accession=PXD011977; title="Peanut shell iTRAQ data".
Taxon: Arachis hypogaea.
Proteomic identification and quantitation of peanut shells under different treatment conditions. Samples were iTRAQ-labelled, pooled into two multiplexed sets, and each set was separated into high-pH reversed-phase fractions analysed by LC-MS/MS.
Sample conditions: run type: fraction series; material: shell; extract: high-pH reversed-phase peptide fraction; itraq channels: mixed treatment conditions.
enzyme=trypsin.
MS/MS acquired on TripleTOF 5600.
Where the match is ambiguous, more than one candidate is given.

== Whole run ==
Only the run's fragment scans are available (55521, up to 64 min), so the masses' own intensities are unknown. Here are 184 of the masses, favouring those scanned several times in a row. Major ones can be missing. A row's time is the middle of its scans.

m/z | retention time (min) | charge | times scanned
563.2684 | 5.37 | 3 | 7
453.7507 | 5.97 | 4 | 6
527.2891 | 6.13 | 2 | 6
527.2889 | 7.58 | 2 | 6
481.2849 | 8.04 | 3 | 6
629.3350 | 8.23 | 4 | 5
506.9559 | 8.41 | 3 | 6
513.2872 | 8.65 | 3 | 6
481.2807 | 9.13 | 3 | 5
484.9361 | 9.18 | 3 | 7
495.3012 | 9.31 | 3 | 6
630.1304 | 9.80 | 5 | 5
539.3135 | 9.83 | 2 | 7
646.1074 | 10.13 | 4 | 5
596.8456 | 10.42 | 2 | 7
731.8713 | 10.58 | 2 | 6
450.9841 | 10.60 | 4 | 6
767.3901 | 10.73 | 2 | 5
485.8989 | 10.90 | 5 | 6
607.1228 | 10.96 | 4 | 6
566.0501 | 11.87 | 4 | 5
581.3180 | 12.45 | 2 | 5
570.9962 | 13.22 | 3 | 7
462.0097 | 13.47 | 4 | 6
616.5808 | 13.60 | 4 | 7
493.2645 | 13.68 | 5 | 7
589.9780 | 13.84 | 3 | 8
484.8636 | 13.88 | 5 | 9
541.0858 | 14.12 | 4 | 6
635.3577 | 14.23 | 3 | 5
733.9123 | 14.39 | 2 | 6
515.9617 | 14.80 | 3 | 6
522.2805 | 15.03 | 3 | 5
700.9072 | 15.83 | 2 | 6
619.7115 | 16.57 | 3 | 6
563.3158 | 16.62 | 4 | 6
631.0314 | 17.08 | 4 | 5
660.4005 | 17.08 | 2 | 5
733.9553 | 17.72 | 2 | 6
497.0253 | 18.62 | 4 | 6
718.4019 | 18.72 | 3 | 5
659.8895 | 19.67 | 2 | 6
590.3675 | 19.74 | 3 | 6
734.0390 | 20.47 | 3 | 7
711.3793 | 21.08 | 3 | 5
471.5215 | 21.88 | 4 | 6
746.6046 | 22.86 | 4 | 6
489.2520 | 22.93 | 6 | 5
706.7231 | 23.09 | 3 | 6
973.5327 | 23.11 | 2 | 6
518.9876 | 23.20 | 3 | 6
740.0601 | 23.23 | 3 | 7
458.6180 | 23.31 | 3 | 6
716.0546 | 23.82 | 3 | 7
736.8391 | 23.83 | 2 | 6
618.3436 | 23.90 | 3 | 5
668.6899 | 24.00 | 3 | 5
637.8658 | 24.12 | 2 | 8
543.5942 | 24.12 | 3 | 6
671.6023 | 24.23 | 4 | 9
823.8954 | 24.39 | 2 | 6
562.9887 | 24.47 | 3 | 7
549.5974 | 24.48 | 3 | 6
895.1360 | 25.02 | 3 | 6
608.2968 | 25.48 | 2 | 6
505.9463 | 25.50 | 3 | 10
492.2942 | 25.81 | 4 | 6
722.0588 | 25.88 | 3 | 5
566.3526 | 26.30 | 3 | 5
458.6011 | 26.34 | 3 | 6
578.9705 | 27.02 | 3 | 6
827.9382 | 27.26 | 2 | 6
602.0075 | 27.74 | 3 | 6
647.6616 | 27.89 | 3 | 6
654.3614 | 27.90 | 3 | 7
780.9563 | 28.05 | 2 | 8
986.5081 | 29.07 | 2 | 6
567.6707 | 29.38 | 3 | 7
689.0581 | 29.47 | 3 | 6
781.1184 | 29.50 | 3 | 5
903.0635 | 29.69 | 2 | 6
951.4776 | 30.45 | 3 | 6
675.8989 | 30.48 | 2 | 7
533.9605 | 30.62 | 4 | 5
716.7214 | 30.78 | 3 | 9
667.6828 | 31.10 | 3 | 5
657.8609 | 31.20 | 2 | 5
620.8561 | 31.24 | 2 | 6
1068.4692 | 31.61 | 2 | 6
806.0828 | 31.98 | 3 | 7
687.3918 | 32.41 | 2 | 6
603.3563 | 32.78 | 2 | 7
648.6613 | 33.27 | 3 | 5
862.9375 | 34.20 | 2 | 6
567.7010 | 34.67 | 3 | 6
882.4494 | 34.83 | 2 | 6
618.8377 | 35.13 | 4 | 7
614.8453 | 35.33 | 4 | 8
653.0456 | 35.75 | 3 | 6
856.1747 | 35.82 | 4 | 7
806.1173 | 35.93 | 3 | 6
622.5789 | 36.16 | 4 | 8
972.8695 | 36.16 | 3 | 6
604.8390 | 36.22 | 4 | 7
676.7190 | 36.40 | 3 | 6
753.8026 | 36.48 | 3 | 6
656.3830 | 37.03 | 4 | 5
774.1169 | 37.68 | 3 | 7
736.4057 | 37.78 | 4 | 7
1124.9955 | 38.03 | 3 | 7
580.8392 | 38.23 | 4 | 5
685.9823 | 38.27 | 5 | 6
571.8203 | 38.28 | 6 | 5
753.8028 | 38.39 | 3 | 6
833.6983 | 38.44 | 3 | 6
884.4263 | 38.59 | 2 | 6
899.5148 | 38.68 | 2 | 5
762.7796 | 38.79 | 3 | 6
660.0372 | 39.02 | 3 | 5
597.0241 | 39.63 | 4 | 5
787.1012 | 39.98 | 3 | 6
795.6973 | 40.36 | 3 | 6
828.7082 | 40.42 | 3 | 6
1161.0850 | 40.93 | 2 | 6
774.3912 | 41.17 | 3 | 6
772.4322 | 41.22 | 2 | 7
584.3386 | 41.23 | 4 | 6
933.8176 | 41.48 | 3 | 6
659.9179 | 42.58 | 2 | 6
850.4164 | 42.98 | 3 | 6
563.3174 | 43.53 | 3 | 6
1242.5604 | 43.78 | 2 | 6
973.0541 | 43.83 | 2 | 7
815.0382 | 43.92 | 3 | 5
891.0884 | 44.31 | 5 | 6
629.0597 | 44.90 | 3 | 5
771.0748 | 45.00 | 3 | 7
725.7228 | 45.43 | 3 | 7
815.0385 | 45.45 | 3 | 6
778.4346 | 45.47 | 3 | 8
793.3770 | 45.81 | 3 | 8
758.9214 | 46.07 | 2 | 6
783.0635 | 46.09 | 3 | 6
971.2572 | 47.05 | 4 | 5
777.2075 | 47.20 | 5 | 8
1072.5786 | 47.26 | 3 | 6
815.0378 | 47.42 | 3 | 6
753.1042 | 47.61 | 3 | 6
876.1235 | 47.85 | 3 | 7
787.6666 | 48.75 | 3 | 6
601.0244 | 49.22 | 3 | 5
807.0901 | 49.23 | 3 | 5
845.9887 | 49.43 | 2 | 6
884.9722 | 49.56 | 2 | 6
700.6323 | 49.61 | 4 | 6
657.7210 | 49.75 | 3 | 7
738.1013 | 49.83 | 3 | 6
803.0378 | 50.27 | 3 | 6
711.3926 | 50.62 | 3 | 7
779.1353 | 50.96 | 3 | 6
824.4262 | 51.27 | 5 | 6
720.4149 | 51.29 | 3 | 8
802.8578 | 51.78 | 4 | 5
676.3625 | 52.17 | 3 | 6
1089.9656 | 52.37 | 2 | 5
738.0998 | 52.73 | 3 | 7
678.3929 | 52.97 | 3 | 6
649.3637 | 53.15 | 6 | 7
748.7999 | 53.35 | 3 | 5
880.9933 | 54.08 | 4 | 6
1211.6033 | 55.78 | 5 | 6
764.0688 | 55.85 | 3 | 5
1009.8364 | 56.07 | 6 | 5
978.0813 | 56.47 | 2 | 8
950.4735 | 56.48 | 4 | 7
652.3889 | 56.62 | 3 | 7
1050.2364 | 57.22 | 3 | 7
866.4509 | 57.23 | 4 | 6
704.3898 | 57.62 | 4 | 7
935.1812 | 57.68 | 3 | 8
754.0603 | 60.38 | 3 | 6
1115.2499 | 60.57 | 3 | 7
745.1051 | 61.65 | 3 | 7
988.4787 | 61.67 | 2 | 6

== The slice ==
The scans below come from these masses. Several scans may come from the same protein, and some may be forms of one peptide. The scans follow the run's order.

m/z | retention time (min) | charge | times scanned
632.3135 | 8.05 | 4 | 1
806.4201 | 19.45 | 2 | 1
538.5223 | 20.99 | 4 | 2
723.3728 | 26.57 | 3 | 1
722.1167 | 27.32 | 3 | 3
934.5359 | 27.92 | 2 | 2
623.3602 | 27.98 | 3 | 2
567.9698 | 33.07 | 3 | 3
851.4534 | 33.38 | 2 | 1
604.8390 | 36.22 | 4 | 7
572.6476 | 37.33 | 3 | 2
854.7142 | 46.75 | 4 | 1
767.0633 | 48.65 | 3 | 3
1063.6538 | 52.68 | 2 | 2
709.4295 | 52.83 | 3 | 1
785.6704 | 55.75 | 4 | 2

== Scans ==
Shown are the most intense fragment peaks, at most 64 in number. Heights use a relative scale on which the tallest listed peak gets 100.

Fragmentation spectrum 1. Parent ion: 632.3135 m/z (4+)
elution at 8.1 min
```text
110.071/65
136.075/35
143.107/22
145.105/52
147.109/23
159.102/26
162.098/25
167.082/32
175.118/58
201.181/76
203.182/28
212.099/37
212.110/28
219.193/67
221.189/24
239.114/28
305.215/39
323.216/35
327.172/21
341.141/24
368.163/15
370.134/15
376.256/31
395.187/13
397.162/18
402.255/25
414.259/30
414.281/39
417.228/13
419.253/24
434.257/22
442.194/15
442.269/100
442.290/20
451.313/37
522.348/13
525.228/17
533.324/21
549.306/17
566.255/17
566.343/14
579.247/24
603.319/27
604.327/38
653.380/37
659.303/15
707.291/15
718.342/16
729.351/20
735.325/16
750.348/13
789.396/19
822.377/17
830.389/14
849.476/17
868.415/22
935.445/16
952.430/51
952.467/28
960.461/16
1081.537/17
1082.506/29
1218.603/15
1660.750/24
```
Peak identities:
175.118 → y1
603.319 → y5
718.342 → y6
789.396 → y7
952.430 → y8
442.269 → b1
653.380 → b3
434.257 → b5^2
604.327 → b9^2
849.476 → b5-18
414.281 → a1
442.194 → internal-PGADT
579.247 → internal-PGADTH
110.071 → immonium H
136.075 → immonium Y
First choice: [+304.2054]-HPNITPGADTHEYAN[+0.9840]SNLNR
Match confidence: leaning
Not ruled out: [+304.2054]-HPNITPGADTHEYANSNLN[+0.9840]R - doubtful
Localization is not certain.
Protein: RRM domain-containing protein (Ahy_B09g099331, A0A444XTG5)

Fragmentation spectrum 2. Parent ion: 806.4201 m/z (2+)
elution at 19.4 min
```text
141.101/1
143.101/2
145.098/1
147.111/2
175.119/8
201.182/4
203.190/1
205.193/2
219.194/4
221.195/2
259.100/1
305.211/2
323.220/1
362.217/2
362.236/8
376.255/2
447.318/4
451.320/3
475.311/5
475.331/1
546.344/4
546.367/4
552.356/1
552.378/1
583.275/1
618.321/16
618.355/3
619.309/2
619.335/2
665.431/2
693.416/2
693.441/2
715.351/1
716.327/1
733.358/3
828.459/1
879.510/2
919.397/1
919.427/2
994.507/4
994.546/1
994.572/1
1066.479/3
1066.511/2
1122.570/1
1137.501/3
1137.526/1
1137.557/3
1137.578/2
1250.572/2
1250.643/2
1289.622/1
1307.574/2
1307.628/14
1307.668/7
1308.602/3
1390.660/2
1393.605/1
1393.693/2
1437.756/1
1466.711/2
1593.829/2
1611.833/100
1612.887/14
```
Peak identities:
175.119 → y1
618.321 → y6
733.358 → y7
919.397 → y9
1066.479 → y10
1137.526 → y11
362.236 → b1
475.311 → b2
546.344 → b3
693.416 → b4
994.507 → b7
1122.570 → b9
715.351 → y7-18
716.327 → y7-17
447.318 → a2
665.431 → a4
1611.833 → prec
305.211 → cleaved tag
First choice: [+304.2054]-GLAFGEN[+0.9840]GASLDR
Match confidence: confident
Protein: Nuclear matrix constituent protein 1-like protein (Ahy_Scaffold8g108475, A0A444WP11)

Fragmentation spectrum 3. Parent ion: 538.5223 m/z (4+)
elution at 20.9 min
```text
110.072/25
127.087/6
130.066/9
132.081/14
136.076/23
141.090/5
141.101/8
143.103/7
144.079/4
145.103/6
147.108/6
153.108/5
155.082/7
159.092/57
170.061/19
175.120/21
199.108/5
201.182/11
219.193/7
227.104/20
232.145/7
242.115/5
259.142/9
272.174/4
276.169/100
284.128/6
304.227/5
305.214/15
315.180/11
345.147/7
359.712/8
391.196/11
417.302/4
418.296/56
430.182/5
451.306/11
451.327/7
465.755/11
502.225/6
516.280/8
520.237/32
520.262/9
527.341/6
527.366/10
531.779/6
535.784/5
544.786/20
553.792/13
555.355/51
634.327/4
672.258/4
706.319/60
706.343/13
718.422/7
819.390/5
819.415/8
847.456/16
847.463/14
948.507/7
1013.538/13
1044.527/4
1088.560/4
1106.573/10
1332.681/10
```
Peak identities:
175.120 → y1
276.169 → y2
391.196 → y3
520.237 → y4
706.319 → y5
819.390 → y6
418.296 → b1
555.355 → b2
718.422 → b3
359.712 → b3^2
847.463 → b4
948.507 → b5
1106.573 → b7
553.792 → b7^2
1332.681 → b9
259.142 → y2-17
502.225 → y4-18
345.147 → y5-17^2
465.755 → b5-18^2
516.280 → b6-18^2
1088.560 → b7-18
544.786 → b7-18^2
527.366 → a2
127.087 → internal-GP-28
155.082 → internal-GP
199.108 → internal-PE-28
227.104 → internal-PE
110.072 → immonium H
136.076 → immonium Y
159.092 → immonium W
305.214 → cleaved tag
First choice: [+304.2054]-IHYETTGPEIWEDTR
Match confidence: confident
Protein: Cysteine synthase (Ahy_B03g063103, A0A444ZW85)

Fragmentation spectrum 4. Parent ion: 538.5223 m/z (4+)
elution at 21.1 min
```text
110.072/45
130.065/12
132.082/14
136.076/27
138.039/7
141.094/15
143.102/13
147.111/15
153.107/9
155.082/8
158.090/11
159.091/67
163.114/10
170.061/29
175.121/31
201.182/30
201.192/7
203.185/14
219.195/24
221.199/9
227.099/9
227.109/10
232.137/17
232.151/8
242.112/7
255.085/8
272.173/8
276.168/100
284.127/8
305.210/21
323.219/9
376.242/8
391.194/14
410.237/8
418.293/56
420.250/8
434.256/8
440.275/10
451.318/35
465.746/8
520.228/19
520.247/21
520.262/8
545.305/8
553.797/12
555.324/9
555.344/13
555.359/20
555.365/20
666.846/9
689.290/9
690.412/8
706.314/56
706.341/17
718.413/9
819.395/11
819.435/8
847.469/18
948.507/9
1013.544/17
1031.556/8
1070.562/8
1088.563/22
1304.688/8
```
Same precursor as scan 3 and at about the same time. Recurring here: scan 3's b5, b7^2, y1, y2, y3, y4, y5 and y6.
Peak identities:
175.121 → y1
276.168 → y2
391.194 → y3
520.228 → y4
706.314 → y5
819.395 → y6
418.293 → b1
555.359 → b2
718.413 → b3
847.469 → b4
948.507 → b5
553.797 → b7^2
666.846 → b9^2
158.090 → y1-17
689.290 → y5-17
465.746 → b5-18^2
1031.556 → b6-18
1088.563 → b7-18
690.412 → a3
155.082 → internal-GP
284.127 → internal-GPE
110.072 → immonium H
136.076 → immonium Y
159.091 → immonium W
First choice: [+304.2054]-IHYETTGPEIWEDTR
Match confidence: confident
Protein: Cysteine synthase (Ahy_B03g063103, A0A444ZW85)

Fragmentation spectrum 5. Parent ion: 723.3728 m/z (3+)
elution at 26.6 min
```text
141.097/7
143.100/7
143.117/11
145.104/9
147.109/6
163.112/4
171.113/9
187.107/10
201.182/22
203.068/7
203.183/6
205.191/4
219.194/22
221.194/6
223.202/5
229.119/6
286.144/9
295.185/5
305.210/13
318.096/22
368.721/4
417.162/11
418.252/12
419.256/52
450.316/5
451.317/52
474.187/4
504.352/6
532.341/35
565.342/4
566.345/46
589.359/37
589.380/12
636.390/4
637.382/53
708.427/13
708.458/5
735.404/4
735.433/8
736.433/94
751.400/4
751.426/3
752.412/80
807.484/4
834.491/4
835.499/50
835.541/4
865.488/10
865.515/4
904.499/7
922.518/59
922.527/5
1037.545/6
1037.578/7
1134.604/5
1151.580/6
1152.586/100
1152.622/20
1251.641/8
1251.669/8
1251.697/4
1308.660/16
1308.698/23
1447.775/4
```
Peak identities: none
First choice: unknown

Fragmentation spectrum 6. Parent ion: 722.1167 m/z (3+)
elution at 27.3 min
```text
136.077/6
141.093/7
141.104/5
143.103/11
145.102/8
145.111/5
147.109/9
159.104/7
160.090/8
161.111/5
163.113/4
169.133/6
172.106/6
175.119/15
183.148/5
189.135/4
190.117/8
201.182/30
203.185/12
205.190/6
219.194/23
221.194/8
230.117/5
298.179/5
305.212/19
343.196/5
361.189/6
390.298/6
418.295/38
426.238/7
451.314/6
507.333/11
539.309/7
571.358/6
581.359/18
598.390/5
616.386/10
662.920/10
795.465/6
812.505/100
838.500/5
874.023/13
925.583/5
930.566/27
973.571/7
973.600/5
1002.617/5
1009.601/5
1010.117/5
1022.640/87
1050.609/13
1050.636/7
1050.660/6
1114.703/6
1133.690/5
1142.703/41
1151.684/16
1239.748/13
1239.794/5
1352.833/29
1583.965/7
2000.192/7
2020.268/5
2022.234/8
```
Peak identities:
175.119 → y1
616.386 → y5
812.505 → y7
925.583 → y8
1022.640 → y9
1151.684 → y10
1583.965 → y11
874.023 → y12^2
418.295 → b1
581.359 → b2
507.333 → b3^2
1142.703 → b4
1239.748 → b5
1352.833 → b6
795.465 → y7-17
1133.690 → y10-18
390.298 → a1
1114.703 → a4
343.196 → internal-TQL
426.238 → internal-PVTQ
136.077 → immonium Y
305.212 → cleaved tag
First choice: [+304.2054]-LYK[+304.2054]EPIPVTQLVR
Match confidence: confident
Protein: Proteasome alpha-type subunits domain-containing protein (Ahy_A07g036828, A0A445CH21)

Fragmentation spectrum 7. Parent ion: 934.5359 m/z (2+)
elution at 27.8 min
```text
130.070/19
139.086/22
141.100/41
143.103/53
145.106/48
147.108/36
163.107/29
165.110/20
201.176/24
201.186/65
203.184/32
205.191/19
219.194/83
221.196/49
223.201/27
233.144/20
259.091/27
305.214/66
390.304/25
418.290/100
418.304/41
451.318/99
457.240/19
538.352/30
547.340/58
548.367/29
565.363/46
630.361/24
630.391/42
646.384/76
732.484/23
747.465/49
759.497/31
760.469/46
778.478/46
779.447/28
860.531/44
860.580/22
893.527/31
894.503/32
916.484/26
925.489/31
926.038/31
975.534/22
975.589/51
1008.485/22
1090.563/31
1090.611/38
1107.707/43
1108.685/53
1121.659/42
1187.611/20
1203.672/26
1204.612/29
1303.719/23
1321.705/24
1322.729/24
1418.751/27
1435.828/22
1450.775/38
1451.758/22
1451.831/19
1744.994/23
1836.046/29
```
Peak identities:
451.318 → y1
565.363 → y2
778.478 → y4
1321.705 → y9
1450.775 → y10
418.290 → b1
547.340 → b2
747.465 → b4
860.531 → b5
1090.611 → b7
1303.719 → b9
760.469 → y4-18
1203.672 → y8-17
1187.611 → b8-17
390.304 → a1
926.038 → prec-17^2
305.214 → cleaved tag
First choice: [+304.2054]-LETVLDDNVNK[+304.2054]
Match confidence: confident
Protein: Pro-apoptotic serine protease NMA111 (Ahy_A03g011350, A0A445DQH7)

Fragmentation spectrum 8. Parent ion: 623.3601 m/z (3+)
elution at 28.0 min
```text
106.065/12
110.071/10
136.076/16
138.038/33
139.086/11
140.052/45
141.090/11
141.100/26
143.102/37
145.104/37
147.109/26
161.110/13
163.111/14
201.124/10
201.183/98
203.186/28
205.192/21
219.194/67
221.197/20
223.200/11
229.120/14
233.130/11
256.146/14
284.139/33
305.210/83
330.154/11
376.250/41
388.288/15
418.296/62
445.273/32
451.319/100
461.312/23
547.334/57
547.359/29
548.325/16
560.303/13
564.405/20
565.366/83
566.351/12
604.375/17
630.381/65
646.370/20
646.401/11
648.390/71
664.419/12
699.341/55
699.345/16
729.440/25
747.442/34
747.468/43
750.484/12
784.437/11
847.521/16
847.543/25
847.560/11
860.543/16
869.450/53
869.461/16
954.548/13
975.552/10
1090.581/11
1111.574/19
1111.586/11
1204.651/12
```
The same neutral mass as scan 7, in a different charge state and at about the same time. Recurring here: scan 7's b1, b2, b4, b5, y1 and y2.
Peak identities:
451.319 → y1
565.366 → y2
664.419 → y3
418.296 → b1
547.334 → b2
648.390 → b3
747.468 → b4
860.543 → b5
975.552 → b6
1090.581 → b7
1204.651 → b8
548.325 → y2-17
630.381 → b3-18
729.440 → b4-18
First choice: [+304.2054]-LETVLDDNVNK[+304.2054]
Match confidence: confident
Protein: Pro-apoptotic serine protease NMA111 (Ahy_A03g011350, A0A445DQH7)

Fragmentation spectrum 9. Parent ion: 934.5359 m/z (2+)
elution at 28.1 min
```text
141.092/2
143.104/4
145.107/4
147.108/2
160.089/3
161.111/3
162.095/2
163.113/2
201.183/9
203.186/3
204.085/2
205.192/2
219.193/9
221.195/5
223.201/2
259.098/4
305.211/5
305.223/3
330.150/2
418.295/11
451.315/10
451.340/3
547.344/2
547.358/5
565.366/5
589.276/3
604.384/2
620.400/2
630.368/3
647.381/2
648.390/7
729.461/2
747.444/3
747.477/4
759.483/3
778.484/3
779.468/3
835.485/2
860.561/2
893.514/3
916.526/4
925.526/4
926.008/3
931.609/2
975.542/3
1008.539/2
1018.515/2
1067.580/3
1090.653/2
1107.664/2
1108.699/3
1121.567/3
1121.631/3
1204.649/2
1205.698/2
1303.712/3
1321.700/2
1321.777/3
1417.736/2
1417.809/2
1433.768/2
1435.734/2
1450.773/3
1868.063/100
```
Same precursor as scan 7 and at about the same time. Recurring here: scan 7's b1, b2, b9, y1, y2, y4 and y10.
Peak identities:
451.315 → y1
565.366 → y2
778.484 → y4
893.514 → y5
1008.539 → y6
1121.631 → y7
1450.773 → y10
418.295 → b1
547.344 → b2
648.390 → b3
747.444 → b4
860.561 → b5
1204.649 → b8
1303.712 → b9
1417.736 → b10
547.358 → y2-18
1433.768 → y10-17
630.368 → b3-18
729.461 → b4-18
620.400 → a3
925.526 → prec-18^2
926.008 → prec-17^2
1868.063 → prec
First choice: [+304.2054]-LETVLDDNVNK[+304.2054]
Match confidence: confident
Protein: Pro-apoptotic serine protease NMA111 (Ahy_A03g011350, A0A445DQH7)

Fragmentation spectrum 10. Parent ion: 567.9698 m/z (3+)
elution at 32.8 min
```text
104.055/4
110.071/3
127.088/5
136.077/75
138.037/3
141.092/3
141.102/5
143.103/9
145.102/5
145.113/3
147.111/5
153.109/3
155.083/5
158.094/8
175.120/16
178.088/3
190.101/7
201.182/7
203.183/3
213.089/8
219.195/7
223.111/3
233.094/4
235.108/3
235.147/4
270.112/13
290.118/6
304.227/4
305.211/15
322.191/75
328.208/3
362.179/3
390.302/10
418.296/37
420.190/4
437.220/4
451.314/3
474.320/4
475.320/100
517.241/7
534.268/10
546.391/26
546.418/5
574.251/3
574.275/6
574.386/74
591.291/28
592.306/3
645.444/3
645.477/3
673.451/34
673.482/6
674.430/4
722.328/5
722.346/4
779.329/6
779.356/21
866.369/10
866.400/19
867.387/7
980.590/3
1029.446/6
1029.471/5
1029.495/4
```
Peak identities:
175.120 → y1
322.191 → y2
437.220 → y3
534.268 → y4
591.291 → y5
722.328 → y6
779.356 → y7
866.369 → y8
1029.446 → y9
418.296 → b1
475.320 → b2
574.386 → b3
673.451 → b4
980.590 → b7
158.094 → y1-17
420.190 → y3-17
517.241 → y4-17
574.251 → y5-17
390.302 → a1
546.391 → a3
127.088 → internal-GP-28
155.083 → internal-GP
213.089 → internal-PD
270.112 → internal-GPD
104.055 → immonium M
136.077 → immonium Y
305.211 → cleaved tag
First choice: [+304.2054]-IGVVYSGMGPDFR
Match confidence: confident
Protein: Proteasome alpha-type subunits domain-containing protein (Ahy_A07g036828, A0A445CH21)

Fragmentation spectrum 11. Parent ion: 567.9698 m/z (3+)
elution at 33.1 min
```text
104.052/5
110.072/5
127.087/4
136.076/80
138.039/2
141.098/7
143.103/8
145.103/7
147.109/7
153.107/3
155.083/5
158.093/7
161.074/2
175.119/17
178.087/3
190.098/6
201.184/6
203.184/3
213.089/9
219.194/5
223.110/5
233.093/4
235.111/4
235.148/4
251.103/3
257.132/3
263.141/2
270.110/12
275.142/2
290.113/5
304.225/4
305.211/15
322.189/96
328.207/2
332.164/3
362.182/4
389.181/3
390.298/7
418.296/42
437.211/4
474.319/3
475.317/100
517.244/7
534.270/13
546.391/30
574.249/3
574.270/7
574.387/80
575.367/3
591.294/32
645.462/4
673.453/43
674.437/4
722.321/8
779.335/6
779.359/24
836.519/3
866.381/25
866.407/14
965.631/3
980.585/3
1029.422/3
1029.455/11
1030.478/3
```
Same precursor as scan 10 and at about the same time. The peaks in common include scan 10's y2, y3, y4, y5, y6, y7, y8 and y9.
Peak identities:
175.119 → y1
322.189 → y2
437.211 → y3
534.270 → y4
591.294 → y5
722.321 → y6
779.359 → y7
866.381 → y8
1029.455 → y9
418.296 → b1
475.317 → b2
574.387 → b3
673.453 → b4
836.519 → b5
980.585 → b7
158.093 → y1-17
517.244 → y4-17
574.270 → y5-17
390.298 → a1
546.391 → a3
645.462 → a4
127.087 → internal-GP-28
155.083 → internal-GP
213.089 → internal-PD
223.110 → internal-YS-28
233.093 → internal-YS-18
251.103 → internal-YS
263.141 → internal-VY
270.110 → internal-GPD
104.052 → immonium M
136.076 → immonium Y
305.211 → cleaved tag
First choice: [+304.2054]-IGVVYSGMGPDFR
Match confidence: confident
Protein: Proteasome alpha-type subunits domain-containing protein (Ahy_A07g036828, A0A445CH21)

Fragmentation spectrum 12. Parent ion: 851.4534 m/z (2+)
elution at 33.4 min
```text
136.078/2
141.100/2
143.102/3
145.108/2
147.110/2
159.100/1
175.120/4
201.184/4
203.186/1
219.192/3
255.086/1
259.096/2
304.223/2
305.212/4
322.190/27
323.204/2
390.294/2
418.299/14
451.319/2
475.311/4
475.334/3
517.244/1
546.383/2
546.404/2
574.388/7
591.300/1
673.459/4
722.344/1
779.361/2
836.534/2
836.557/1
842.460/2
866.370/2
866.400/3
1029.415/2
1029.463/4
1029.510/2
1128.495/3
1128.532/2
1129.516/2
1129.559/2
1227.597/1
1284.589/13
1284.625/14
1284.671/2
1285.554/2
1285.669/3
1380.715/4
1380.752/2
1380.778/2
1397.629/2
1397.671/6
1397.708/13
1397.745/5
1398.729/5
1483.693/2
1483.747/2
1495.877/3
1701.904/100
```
Same neutral mass as scan 10, at another charge. Shared peaks include scan 10's b4, y1, y2, y5, y6, y7, y8 and y9.
Peak identities:
175.120 → y1
322.190 → y2
591.300 → y5
722.344 → y6
779.361 → y7
866.370 → y8
1029.463 → y9
1128.532 → y10
1227.597 → y11
1284.589 → y12
418.299 → b1
475.311 → b2
574.388 → b3
673.459 → b4
836.534 → b5
1380.715 → b11
517.244 → y4-17
546.383 → a3
842.460 → prec-18^2
1701.904 → prec
136.078 → immonium Y
305.212 → cleaved tag
First choice: [+304.2054]-IGVVYSGMGPDFR
Match confidence: confident
Protein: Proteasome alpha-type subunits domain-containing protein (Ahy_A07g036828, A0A445CH21)

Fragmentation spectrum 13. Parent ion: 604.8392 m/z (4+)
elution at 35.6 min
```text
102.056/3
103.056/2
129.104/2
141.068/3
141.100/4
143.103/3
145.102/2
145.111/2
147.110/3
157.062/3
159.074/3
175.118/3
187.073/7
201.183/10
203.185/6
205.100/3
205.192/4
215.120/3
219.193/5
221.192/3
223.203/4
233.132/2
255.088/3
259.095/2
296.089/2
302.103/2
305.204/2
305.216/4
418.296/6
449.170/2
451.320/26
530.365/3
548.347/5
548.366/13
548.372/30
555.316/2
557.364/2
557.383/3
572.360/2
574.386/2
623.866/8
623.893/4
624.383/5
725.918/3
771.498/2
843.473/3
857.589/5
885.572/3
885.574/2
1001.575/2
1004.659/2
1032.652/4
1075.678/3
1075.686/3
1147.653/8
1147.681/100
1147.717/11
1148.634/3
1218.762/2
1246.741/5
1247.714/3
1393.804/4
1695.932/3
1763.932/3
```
Peak identities:
451.320 → y1
548.372 → y2
418.296 → b1
574.386 → b2
885.574 → b5
1032.652 → b6
1147.681 → b7
1246.741 → b8
623.866 → b8^2
1393.804 → b9
725.918 → b10^2
557.364 → b2-17
1763.932 → b13-18
857.589 → a5
102.056 → immonium E
First choice: [+304.2054]-LRPTLFDVFGEDSSPK[+304.2054]
Match confidence: confident
Protein: Peptidase C14 caspase domain-containing protein (Ahy_B01g056446, A0A445AYU9)

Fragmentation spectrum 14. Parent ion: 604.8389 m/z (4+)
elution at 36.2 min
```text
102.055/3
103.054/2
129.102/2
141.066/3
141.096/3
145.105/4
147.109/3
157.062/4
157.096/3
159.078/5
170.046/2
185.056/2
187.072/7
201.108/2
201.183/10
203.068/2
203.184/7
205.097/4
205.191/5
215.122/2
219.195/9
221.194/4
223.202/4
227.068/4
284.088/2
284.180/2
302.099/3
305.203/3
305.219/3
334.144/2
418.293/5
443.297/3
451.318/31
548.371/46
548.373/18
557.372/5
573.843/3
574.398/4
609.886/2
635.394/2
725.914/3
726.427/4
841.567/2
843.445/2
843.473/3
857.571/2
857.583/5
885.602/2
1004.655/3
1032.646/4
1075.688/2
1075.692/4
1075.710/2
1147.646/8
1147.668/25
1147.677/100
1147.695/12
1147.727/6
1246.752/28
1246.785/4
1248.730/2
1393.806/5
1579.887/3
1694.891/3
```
The same precursor as scan 13. Recurring here: that scan's b2, b6, b7, b8, b9, b10^2, y1 and y2.
Peak identities:
451.318 → y1
548.371 → y2
635.394 → y3
418.293 → b1
574.398 → b2
443.297 → b5^2
1032.646 → b6
1147.677 → b7
1246.752 → b8
1393.806 → b9
725.914 → b10^2
1579.887 → b11
1694.891 → b12
557.372 → b2-17
1004.655 → a6
187.072 → internal-GE
205.097 → internal-FG
284.088 → internal-GED-18
302.099 → internal-GED
102.055 → immonium E
First choice: [+304.2054]-LRPTLFDVFGEDSSPK[+304.2054]
Match confidence: confident
Protein: Peptidase C14 caspase domain-containing protein (Ahy_B01g056446, A0A445AYU9)

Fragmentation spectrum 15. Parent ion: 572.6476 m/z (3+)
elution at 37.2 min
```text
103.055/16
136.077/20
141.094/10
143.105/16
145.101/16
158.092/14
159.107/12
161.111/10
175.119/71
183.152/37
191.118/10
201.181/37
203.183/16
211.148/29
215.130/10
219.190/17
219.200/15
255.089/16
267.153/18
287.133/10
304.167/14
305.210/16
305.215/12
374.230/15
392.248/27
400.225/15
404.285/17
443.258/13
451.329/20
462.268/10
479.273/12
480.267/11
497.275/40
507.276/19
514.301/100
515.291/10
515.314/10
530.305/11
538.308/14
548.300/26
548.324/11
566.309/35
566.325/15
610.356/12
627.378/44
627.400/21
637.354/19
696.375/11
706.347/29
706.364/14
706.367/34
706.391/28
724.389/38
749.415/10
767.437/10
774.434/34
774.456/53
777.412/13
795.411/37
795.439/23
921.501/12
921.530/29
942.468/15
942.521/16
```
Peak identities:
175.119 → y1
304.167 → y2
514.301 → y4
627.378 → y5
774.456 → y6
921.530 → y7
392.248 → b1
479.273 → b2
566.309 → b3
637.354 → b4
724.389 → b5
795.411 → b6
942.468 → b7
158.092 → y1-17
287.133 → y2-17
400.225 → y3-17
497.275 → y4-17
610.356 → y5-17
548.300 → b3-18
706.367 → b5-18
777.412 → b6-18
538.308 → a3
305.215 → cleaved tag
First choice: [+304.2054]-SSSASAFFLPLER
Match confidence: confident
Protein: Pro-apoptotic serine protease NMA111 (Ahy_A03g011350, A0A445DQH7)

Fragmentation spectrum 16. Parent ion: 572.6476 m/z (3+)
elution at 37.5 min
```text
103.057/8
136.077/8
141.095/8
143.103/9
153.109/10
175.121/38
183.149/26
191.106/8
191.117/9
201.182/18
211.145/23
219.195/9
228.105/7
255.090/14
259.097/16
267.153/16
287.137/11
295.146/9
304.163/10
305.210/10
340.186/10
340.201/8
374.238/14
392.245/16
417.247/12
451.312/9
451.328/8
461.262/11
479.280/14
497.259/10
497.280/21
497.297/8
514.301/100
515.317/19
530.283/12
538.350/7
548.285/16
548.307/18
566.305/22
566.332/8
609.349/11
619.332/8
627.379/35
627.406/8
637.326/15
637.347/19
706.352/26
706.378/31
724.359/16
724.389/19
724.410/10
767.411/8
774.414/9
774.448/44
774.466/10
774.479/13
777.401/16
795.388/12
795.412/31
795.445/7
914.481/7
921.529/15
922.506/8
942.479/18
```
Same precursor as scan 15 and at about the same time. The peaks in common include scan 15's b6, b7, y1, y2, y4, y5, y6 and y7.
Peak identities:
175.121 → y1
304.163 → y2
417.247 → y3
514.301 → y4
627.379 → y5
774.448 → y6
921.529 → y7
461.262 → y7^2
619.332 → y11^2
392.245 → b1
479.280 → b2
566.305 → b3
637.347 → b4
724.389 → b5
795.412 → b6
942.479 → b7
287.137 → y2-17
497.280 → y4-17
548.307 → b3-18
706.378 → b5-18
777.401 → b6-18
609.349 → a4
183.149 → internal-LP-28
211.145 → internal-LP
295.146 → internal-FF
340.186 → internal-PLE
First choice: [+304.2054]-SSSASAFFLPLER
Match confidence: confident
Protein: Pro-apoptotic serine protease NMA111 (Ahy_A03g011350, A0A445DQH7)

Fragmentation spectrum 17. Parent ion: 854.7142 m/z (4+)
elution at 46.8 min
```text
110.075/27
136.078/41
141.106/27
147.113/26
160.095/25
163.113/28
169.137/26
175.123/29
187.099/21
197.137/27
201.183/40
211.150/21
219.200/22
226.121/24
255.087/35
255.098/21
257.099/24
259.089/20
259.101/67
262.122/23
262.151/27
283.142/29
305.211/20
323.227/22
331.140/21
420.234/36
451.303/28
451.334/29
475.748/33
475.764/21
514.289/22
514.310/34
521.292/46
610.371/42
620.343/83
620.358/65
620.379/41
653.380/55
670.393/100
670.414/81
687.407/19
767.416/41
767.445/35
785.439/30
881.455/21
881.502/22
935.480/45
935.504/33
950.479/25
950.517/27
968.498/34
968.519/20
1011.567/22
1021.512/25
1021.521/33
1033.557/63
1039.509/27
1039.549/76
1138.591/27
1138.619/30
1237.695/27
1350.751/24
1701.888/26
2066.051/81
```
Peak identities:
670.393 → y5
785.439 → y6
1701.888 → y16
935.480 → y18^2
2066.051 → y20
1033.557 → y20^2
420.234 → b1
521.292 → b2
620.358 → b3
767.416 → b4
881.455 → b5
968.498 → b6
1039.549 → b7
1138.591 → b8
1237.695 → b9
1350.751 → b10
653.380 → y5-17
950.479 → b6-18
1021.521 → b7-18
283.142 → internal-PAGG
305.211 → cleaved tag
First choice: [+304.2054]-DTVFNSAVVLPVPAGGPTVTFAADDPLRER
Match confidence: fairly confident
Protein: BAHD acyltransferase DCR (Ahy_A02g006835, A0A445EBJ7)

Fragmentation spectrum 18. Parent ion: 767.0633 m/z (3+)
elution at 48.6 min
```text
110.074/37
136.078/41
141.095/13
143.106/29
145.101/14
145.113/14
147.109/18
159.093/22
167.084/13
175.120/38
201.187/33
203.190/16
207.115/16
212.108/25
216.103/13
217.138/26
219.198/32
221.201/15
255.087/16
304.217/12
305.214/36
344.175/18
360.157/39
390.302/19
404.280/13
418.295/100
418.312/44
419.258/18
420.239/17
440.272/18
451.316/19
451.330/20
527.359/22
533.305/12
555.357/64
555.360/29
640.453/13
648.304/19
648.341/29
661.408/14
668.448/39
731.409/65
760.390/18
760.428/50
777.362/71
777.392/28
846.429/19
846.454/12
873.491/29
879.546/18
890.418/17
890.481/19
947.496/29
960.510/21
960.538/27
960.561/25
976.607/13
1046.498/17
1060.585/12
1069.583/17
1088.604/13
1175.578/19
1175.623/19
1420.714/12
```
Peak identities:
175.120 → y1
760.428 → y6
873.491 → y7
960.538 → y8
1088.604 → y9
419.258 → b1
533.305 → b2
648.341 → b3
777.362 → b4
344.175 → y2-17
1046.498 → b7-18
159.093 → immonium W
305.214 → cleaved tag
First choice: [+304.2054]-NNDEISSFQSLSAQLWR
Match confidence: fairly confident
Protein: BAHD acyltransferase DCR (Ahy_A02g006835, A0A445EBJ7)

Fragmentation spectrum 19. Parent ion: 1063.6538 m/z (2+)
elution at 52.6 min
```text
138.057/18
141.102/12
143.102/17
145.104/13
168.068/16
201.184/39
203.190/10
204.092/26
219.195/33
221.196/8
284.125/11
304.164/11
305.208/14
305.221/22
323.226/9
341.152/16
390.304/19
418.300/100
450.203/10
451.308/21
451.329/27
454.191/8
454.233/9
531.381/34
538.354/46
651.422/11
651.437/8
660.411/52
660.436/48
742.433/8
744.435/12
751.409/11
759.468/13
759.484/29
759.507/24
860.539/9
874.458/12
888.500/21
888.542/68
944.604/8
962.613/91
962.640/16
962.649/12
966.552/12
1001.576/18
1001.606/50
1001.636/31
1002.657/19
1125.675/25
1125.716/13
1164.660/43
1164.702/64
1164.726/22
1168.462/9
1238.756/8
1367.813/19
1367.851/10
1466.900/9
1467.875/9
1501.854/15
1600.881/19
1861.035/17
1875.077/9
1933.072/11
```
Peak identities:
538.354 → y2
651.437 → y3
962.613 → y6
1125.675 → y7
1238.756 → y8
1367.813 → y9
1466.900 → y10
418.300 → b1
531.381 → b2
660.411 → b3
759.484 → b4
888.542 → b5
1001.606 → b6
1164.702 → b7
944.604 → y6-18
390.304 → a1
860.539 → a5
First choice: [+304.2054]-ILEVELYPTLLSK[+304.2054]
Match confidence: confident
Protein: Pro-apoptotic serine protease NMA111 (Ahy_A03g011350, A0A445DQH7)

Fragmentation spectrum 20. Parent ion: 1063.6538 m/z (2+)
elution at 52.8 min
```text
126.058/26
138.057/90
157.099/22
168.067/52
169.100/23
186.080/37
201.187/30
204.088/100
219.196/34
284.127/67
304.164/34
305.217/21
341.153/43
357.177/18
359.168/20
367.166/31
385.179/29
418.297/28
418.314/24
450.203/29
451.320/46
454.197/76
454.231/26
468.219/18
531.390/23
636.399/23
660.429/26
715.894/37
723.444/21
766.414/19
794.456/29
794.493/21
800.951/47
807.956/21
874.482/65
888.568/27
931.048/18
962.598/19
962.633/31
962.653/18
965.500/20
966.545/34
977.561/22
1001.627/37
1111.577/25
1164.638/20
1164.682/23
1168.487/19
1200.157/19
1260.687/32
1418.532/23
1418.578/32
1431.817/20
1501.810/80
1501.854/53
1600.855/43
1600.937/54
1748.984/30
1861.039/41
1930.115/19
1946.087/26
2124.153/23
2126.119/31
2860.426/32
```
The same precursor as scan 19 and at about the same time. Shared peaks include scan 19's b1, b2, b6, b7 and y6.
Peak identities:
451.320 → y1
962.633 → y6
418.297 → b1
531.390 → b2
660.429 → b3
1001.627 → b6
1164.682 → b7
305.217 → cleaved tag
First choice: [+304.2054]-ILEVELYPTLLSK[+304.2054]
Match confidence: fairly confident
Protein: Pro-apoptotic serine protease NMA111 (Ahy_A03g011350, A0A445DQH7)

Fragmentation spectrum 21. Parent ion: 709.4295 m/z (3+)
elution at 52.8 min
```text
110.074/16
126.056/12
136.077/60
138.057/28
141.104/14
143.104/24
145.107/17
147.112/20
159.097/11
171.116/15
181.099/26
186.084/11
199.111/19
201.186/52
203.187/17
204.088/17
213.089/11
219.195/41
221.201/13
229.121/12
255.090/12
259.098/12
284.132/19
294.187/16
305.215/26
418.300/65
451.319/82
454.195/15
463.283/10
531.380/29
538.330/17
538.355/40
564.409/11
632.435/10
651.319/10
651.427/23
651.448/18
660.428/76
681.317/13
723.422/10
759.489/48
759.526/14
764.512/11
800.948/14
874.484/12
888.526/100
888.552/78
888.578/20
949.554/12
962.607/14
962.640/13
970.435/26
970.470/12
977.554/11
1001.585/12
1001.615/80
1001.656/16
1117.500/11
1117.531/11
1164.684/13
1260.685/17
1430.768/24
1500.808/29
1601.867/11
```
Same neutral mass as scan 19, at another charge and at about the same time. Shared peaks include that scan's b3, b4, b5, b6, b7, y2, y3 and y6.
Peak identities:
451.319 → y1
538.355 → y2
651.427 → y3
764.512 → y4
962.607 → y6
418.300 → b1
531.380 → b2
660.428 → b3
759.489 → b4
888.526 → b5
1001.615 → b6
1164.684 → b7
632.435 → a3
136.077 → immonium Y
First choice: [+304.2054]-ILEVELYPTLLSK[+304.2054]
Match confidence: fairly confident
Protein: Pro-apoptotic serine protease NMA111 (Ahy_A03g011350, A0A445DQH7)

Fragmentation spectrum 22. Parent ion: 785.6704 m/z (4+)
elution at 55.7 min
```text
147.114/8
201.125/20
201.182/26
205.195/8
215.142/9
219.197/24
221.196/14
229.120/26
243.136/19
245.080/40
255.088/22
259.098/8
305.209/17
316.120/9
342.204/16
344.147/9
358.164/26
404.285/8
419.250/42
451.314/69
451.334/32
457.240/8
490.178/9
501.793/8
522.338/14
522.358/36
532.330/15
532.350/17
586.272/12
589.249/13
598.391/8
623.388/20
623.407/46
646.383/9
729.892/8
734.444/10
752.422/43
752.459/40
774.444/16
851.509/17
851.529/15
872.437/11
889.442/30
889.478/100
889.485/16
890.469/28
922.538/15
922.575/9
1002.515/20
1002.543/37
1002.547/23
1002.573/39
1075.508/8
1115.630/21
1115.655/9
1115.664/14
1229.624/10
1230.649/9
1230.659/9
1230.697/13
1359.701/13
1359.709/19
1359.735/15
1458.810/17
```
Peak identities:
451.314 → y1
522.358 → y2
623.407 → y3
752.459 → y4
851.509 → y5
922.538 → y6
419.250 → b1
532.330 → b2
646.383 → b3
774.444 → b4
889.478 → b5
1002.547 → b6
1115.630 → b7
1230.659 → b8
1359.709 → b9
734.444 → y4-18
872.437 → b5-17
305.209 → cleaved tag
First choice: [+304.2054]-NLNQDILDEVIEVSSDEAVETAK[+304.2054]
Match confidence: confident
Protein: Cysteine synthase (Ahy_B03g063103, A0A444ZW85)

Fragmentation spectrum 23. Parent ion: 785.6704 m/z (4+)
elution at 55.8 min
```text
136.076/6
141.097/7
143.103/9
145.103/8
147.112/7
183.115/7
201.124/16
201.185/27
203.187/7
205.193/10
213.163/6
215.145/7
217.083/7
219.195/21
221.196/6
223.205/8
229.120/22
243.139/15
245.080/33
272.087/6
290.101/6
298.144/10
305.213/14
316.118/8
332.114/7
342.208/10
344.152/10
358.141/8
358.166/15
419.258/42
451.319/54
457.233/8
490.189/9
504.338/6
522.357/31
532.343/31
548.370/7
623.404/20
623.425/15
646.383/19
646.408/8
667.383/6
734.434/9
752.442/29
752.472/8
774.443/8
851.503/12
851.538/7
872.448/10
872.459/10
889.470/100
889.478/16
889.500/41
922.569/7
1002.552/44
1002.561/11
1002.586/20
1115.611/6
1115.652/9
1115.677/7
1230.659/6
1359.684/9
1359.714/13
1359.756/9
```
Same precursor as scan 22 and at about the same time. The peaks in common include scan 22's b7, b8, b9, y1, y2, y3, y4 and y5.
Peak identities:
451.319 → y1
522.357 → y2
623.404 → y3
752.442 → y4
851.503 → y5
922.569 → y6
419.258 → b1
532.343 → b2
646.383 → b3
774.443 → b4
889.470 → b5
1002.552 → b6
1115.652 → b7
1230.659 → b8
1359.714 → b9
734.434 → y4-18
872.448 → b5-17
504.338 → a2
201.124 → internal-DI-28
229.120 → internal-DI
272.087 → internal-SSD-18
290.101 → internal-SSD
457.233 → internal-DILD
305.213 → cleaved tag
First choice: [+304.2054]-NLNQDILDEVIEVSSDEAVETAK[+304.2054]
Match confidence: confident
Protein: Cysteine synthase (Ahy_B03g063103, A0A444ZW85)

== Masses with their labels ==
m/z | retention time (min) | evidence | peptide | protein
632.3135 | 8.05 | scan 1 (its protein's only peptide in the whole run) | [+304.2054]-HPNITPGADTHEYAN[+0.9840]SNLNR (site uncertain) | RRM domain-containing protein (A0A444XTG5) (rests on one peptide)
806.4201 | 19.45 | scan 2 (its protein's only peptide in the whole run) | [+304.2054]-GLAFGEN[+0.9840]GASLDR | Nuclear matrix constituent protein 1-like protein (A0A444WP11) (rests on one peptide)
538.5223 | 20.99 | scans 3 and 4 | [+304.2054]-IHYETTGPEIWEDTR | Cysteine synthase (A0A444ZW85)
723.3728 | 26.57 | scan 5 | no label | -
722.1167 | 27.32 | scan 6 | [+304.2054]-LYK[+304.2054]EPIPVTQLVR | Proteasome alpha-type subunits domain-containing protein (A0A445CH21)
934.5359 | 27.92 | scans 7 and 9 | [+304.2054]-LETVLDDNVNK[+304.2054] | Pro-apoptotic serine protease NMA111 (A0A445DQH7)
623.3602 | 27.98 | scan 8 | [+304.2054]-LETVLDDNVNK[+304.2054] | Pro-apoptotic serine protease NMA111 (A0A445DQH7)
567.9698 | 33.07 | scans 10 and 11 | [+304.2054]-IGVVYSGMGPDFR | Proteasome alpha-type subunits domain-containing protein (A0A445CH21)
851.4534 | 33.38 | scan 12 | [+304.2054]-IGVVYSGMGPDFR | Proteasome alpha-type subunits domain-containing protein (A0A445CH21)
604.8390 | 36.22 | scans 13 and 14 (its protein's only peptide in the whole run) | [+304.2054]-LRPTLFDVFGEDSSPK[+304.2054] | Peptidase C14 caspase domain-containing protein (A0A445AYU9) (rests on one peptide)
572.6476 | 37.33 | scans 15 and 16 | [+304.2054]-SSSASAFFLPLER | Pro-apoptotic serine protease NMA111 (A0A445DQH7)
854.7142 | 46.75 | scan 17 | [+304.2054]-DTVFNSAVVLPVPAGGPTVTFAADDPLRER | BAHD acyltransferase DCR (A0A445EBJ7)
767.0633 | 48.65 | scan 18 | [+304.2054]-NNDEISSFQSLSAQLWR | BAHD acyltransferase DCR (A0A445EBJ7)
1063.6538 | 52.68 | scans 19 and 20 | [+304.2054]-ILEVELYPTLLSK[+304.2054] | Pro-apoptotic serine protease NMA111 (A0A445DQH7)
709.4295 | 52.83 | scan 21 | [+304.2054]-ILEVELYPTLLSK[+304.2054] | Pro-apoptotic serine protease NMA111 (A0A445DQH7)
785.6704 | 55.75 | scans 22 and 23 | [+304.2054]-NLNQDILDEVIEVSSDEAVETAK[+304.2054] | Cysteine synthase (A0A444ZW85)

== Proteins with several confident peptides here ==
- Scans 3, 4, 22 and 23: 2 peptides of Cysteine synthase (Ahy_B03g063103, A0A444ZW85). These scans cover residues 226-240 and 304-326 of its 392 residues.
- Scans 6, 10, 11 and 12: 2 peptides of Proteasome alpha-type subunits domain-containing protein (Ahy_A07g036828, A0A445CH21). These scans cover residues 152-164 and 180-192 of its 315 residues.
- Scans 7, 8, 9, 15, 16, 19, 20 and 21: 3 peptides of Pro-apoptotic serine protease NMA111 (Ahy_A03g011350, A0A445DQH7). These scans cover residues 232-244, 345-355 and 869-881 of its 1113 residues.
- Scans 17 and 18: 2 peptides of BAHD acyltransferase DCR (Ahy_A02g006835, A0A445EBJ7). These scans cover residues 202-231 and 281-297 of its 471 residues.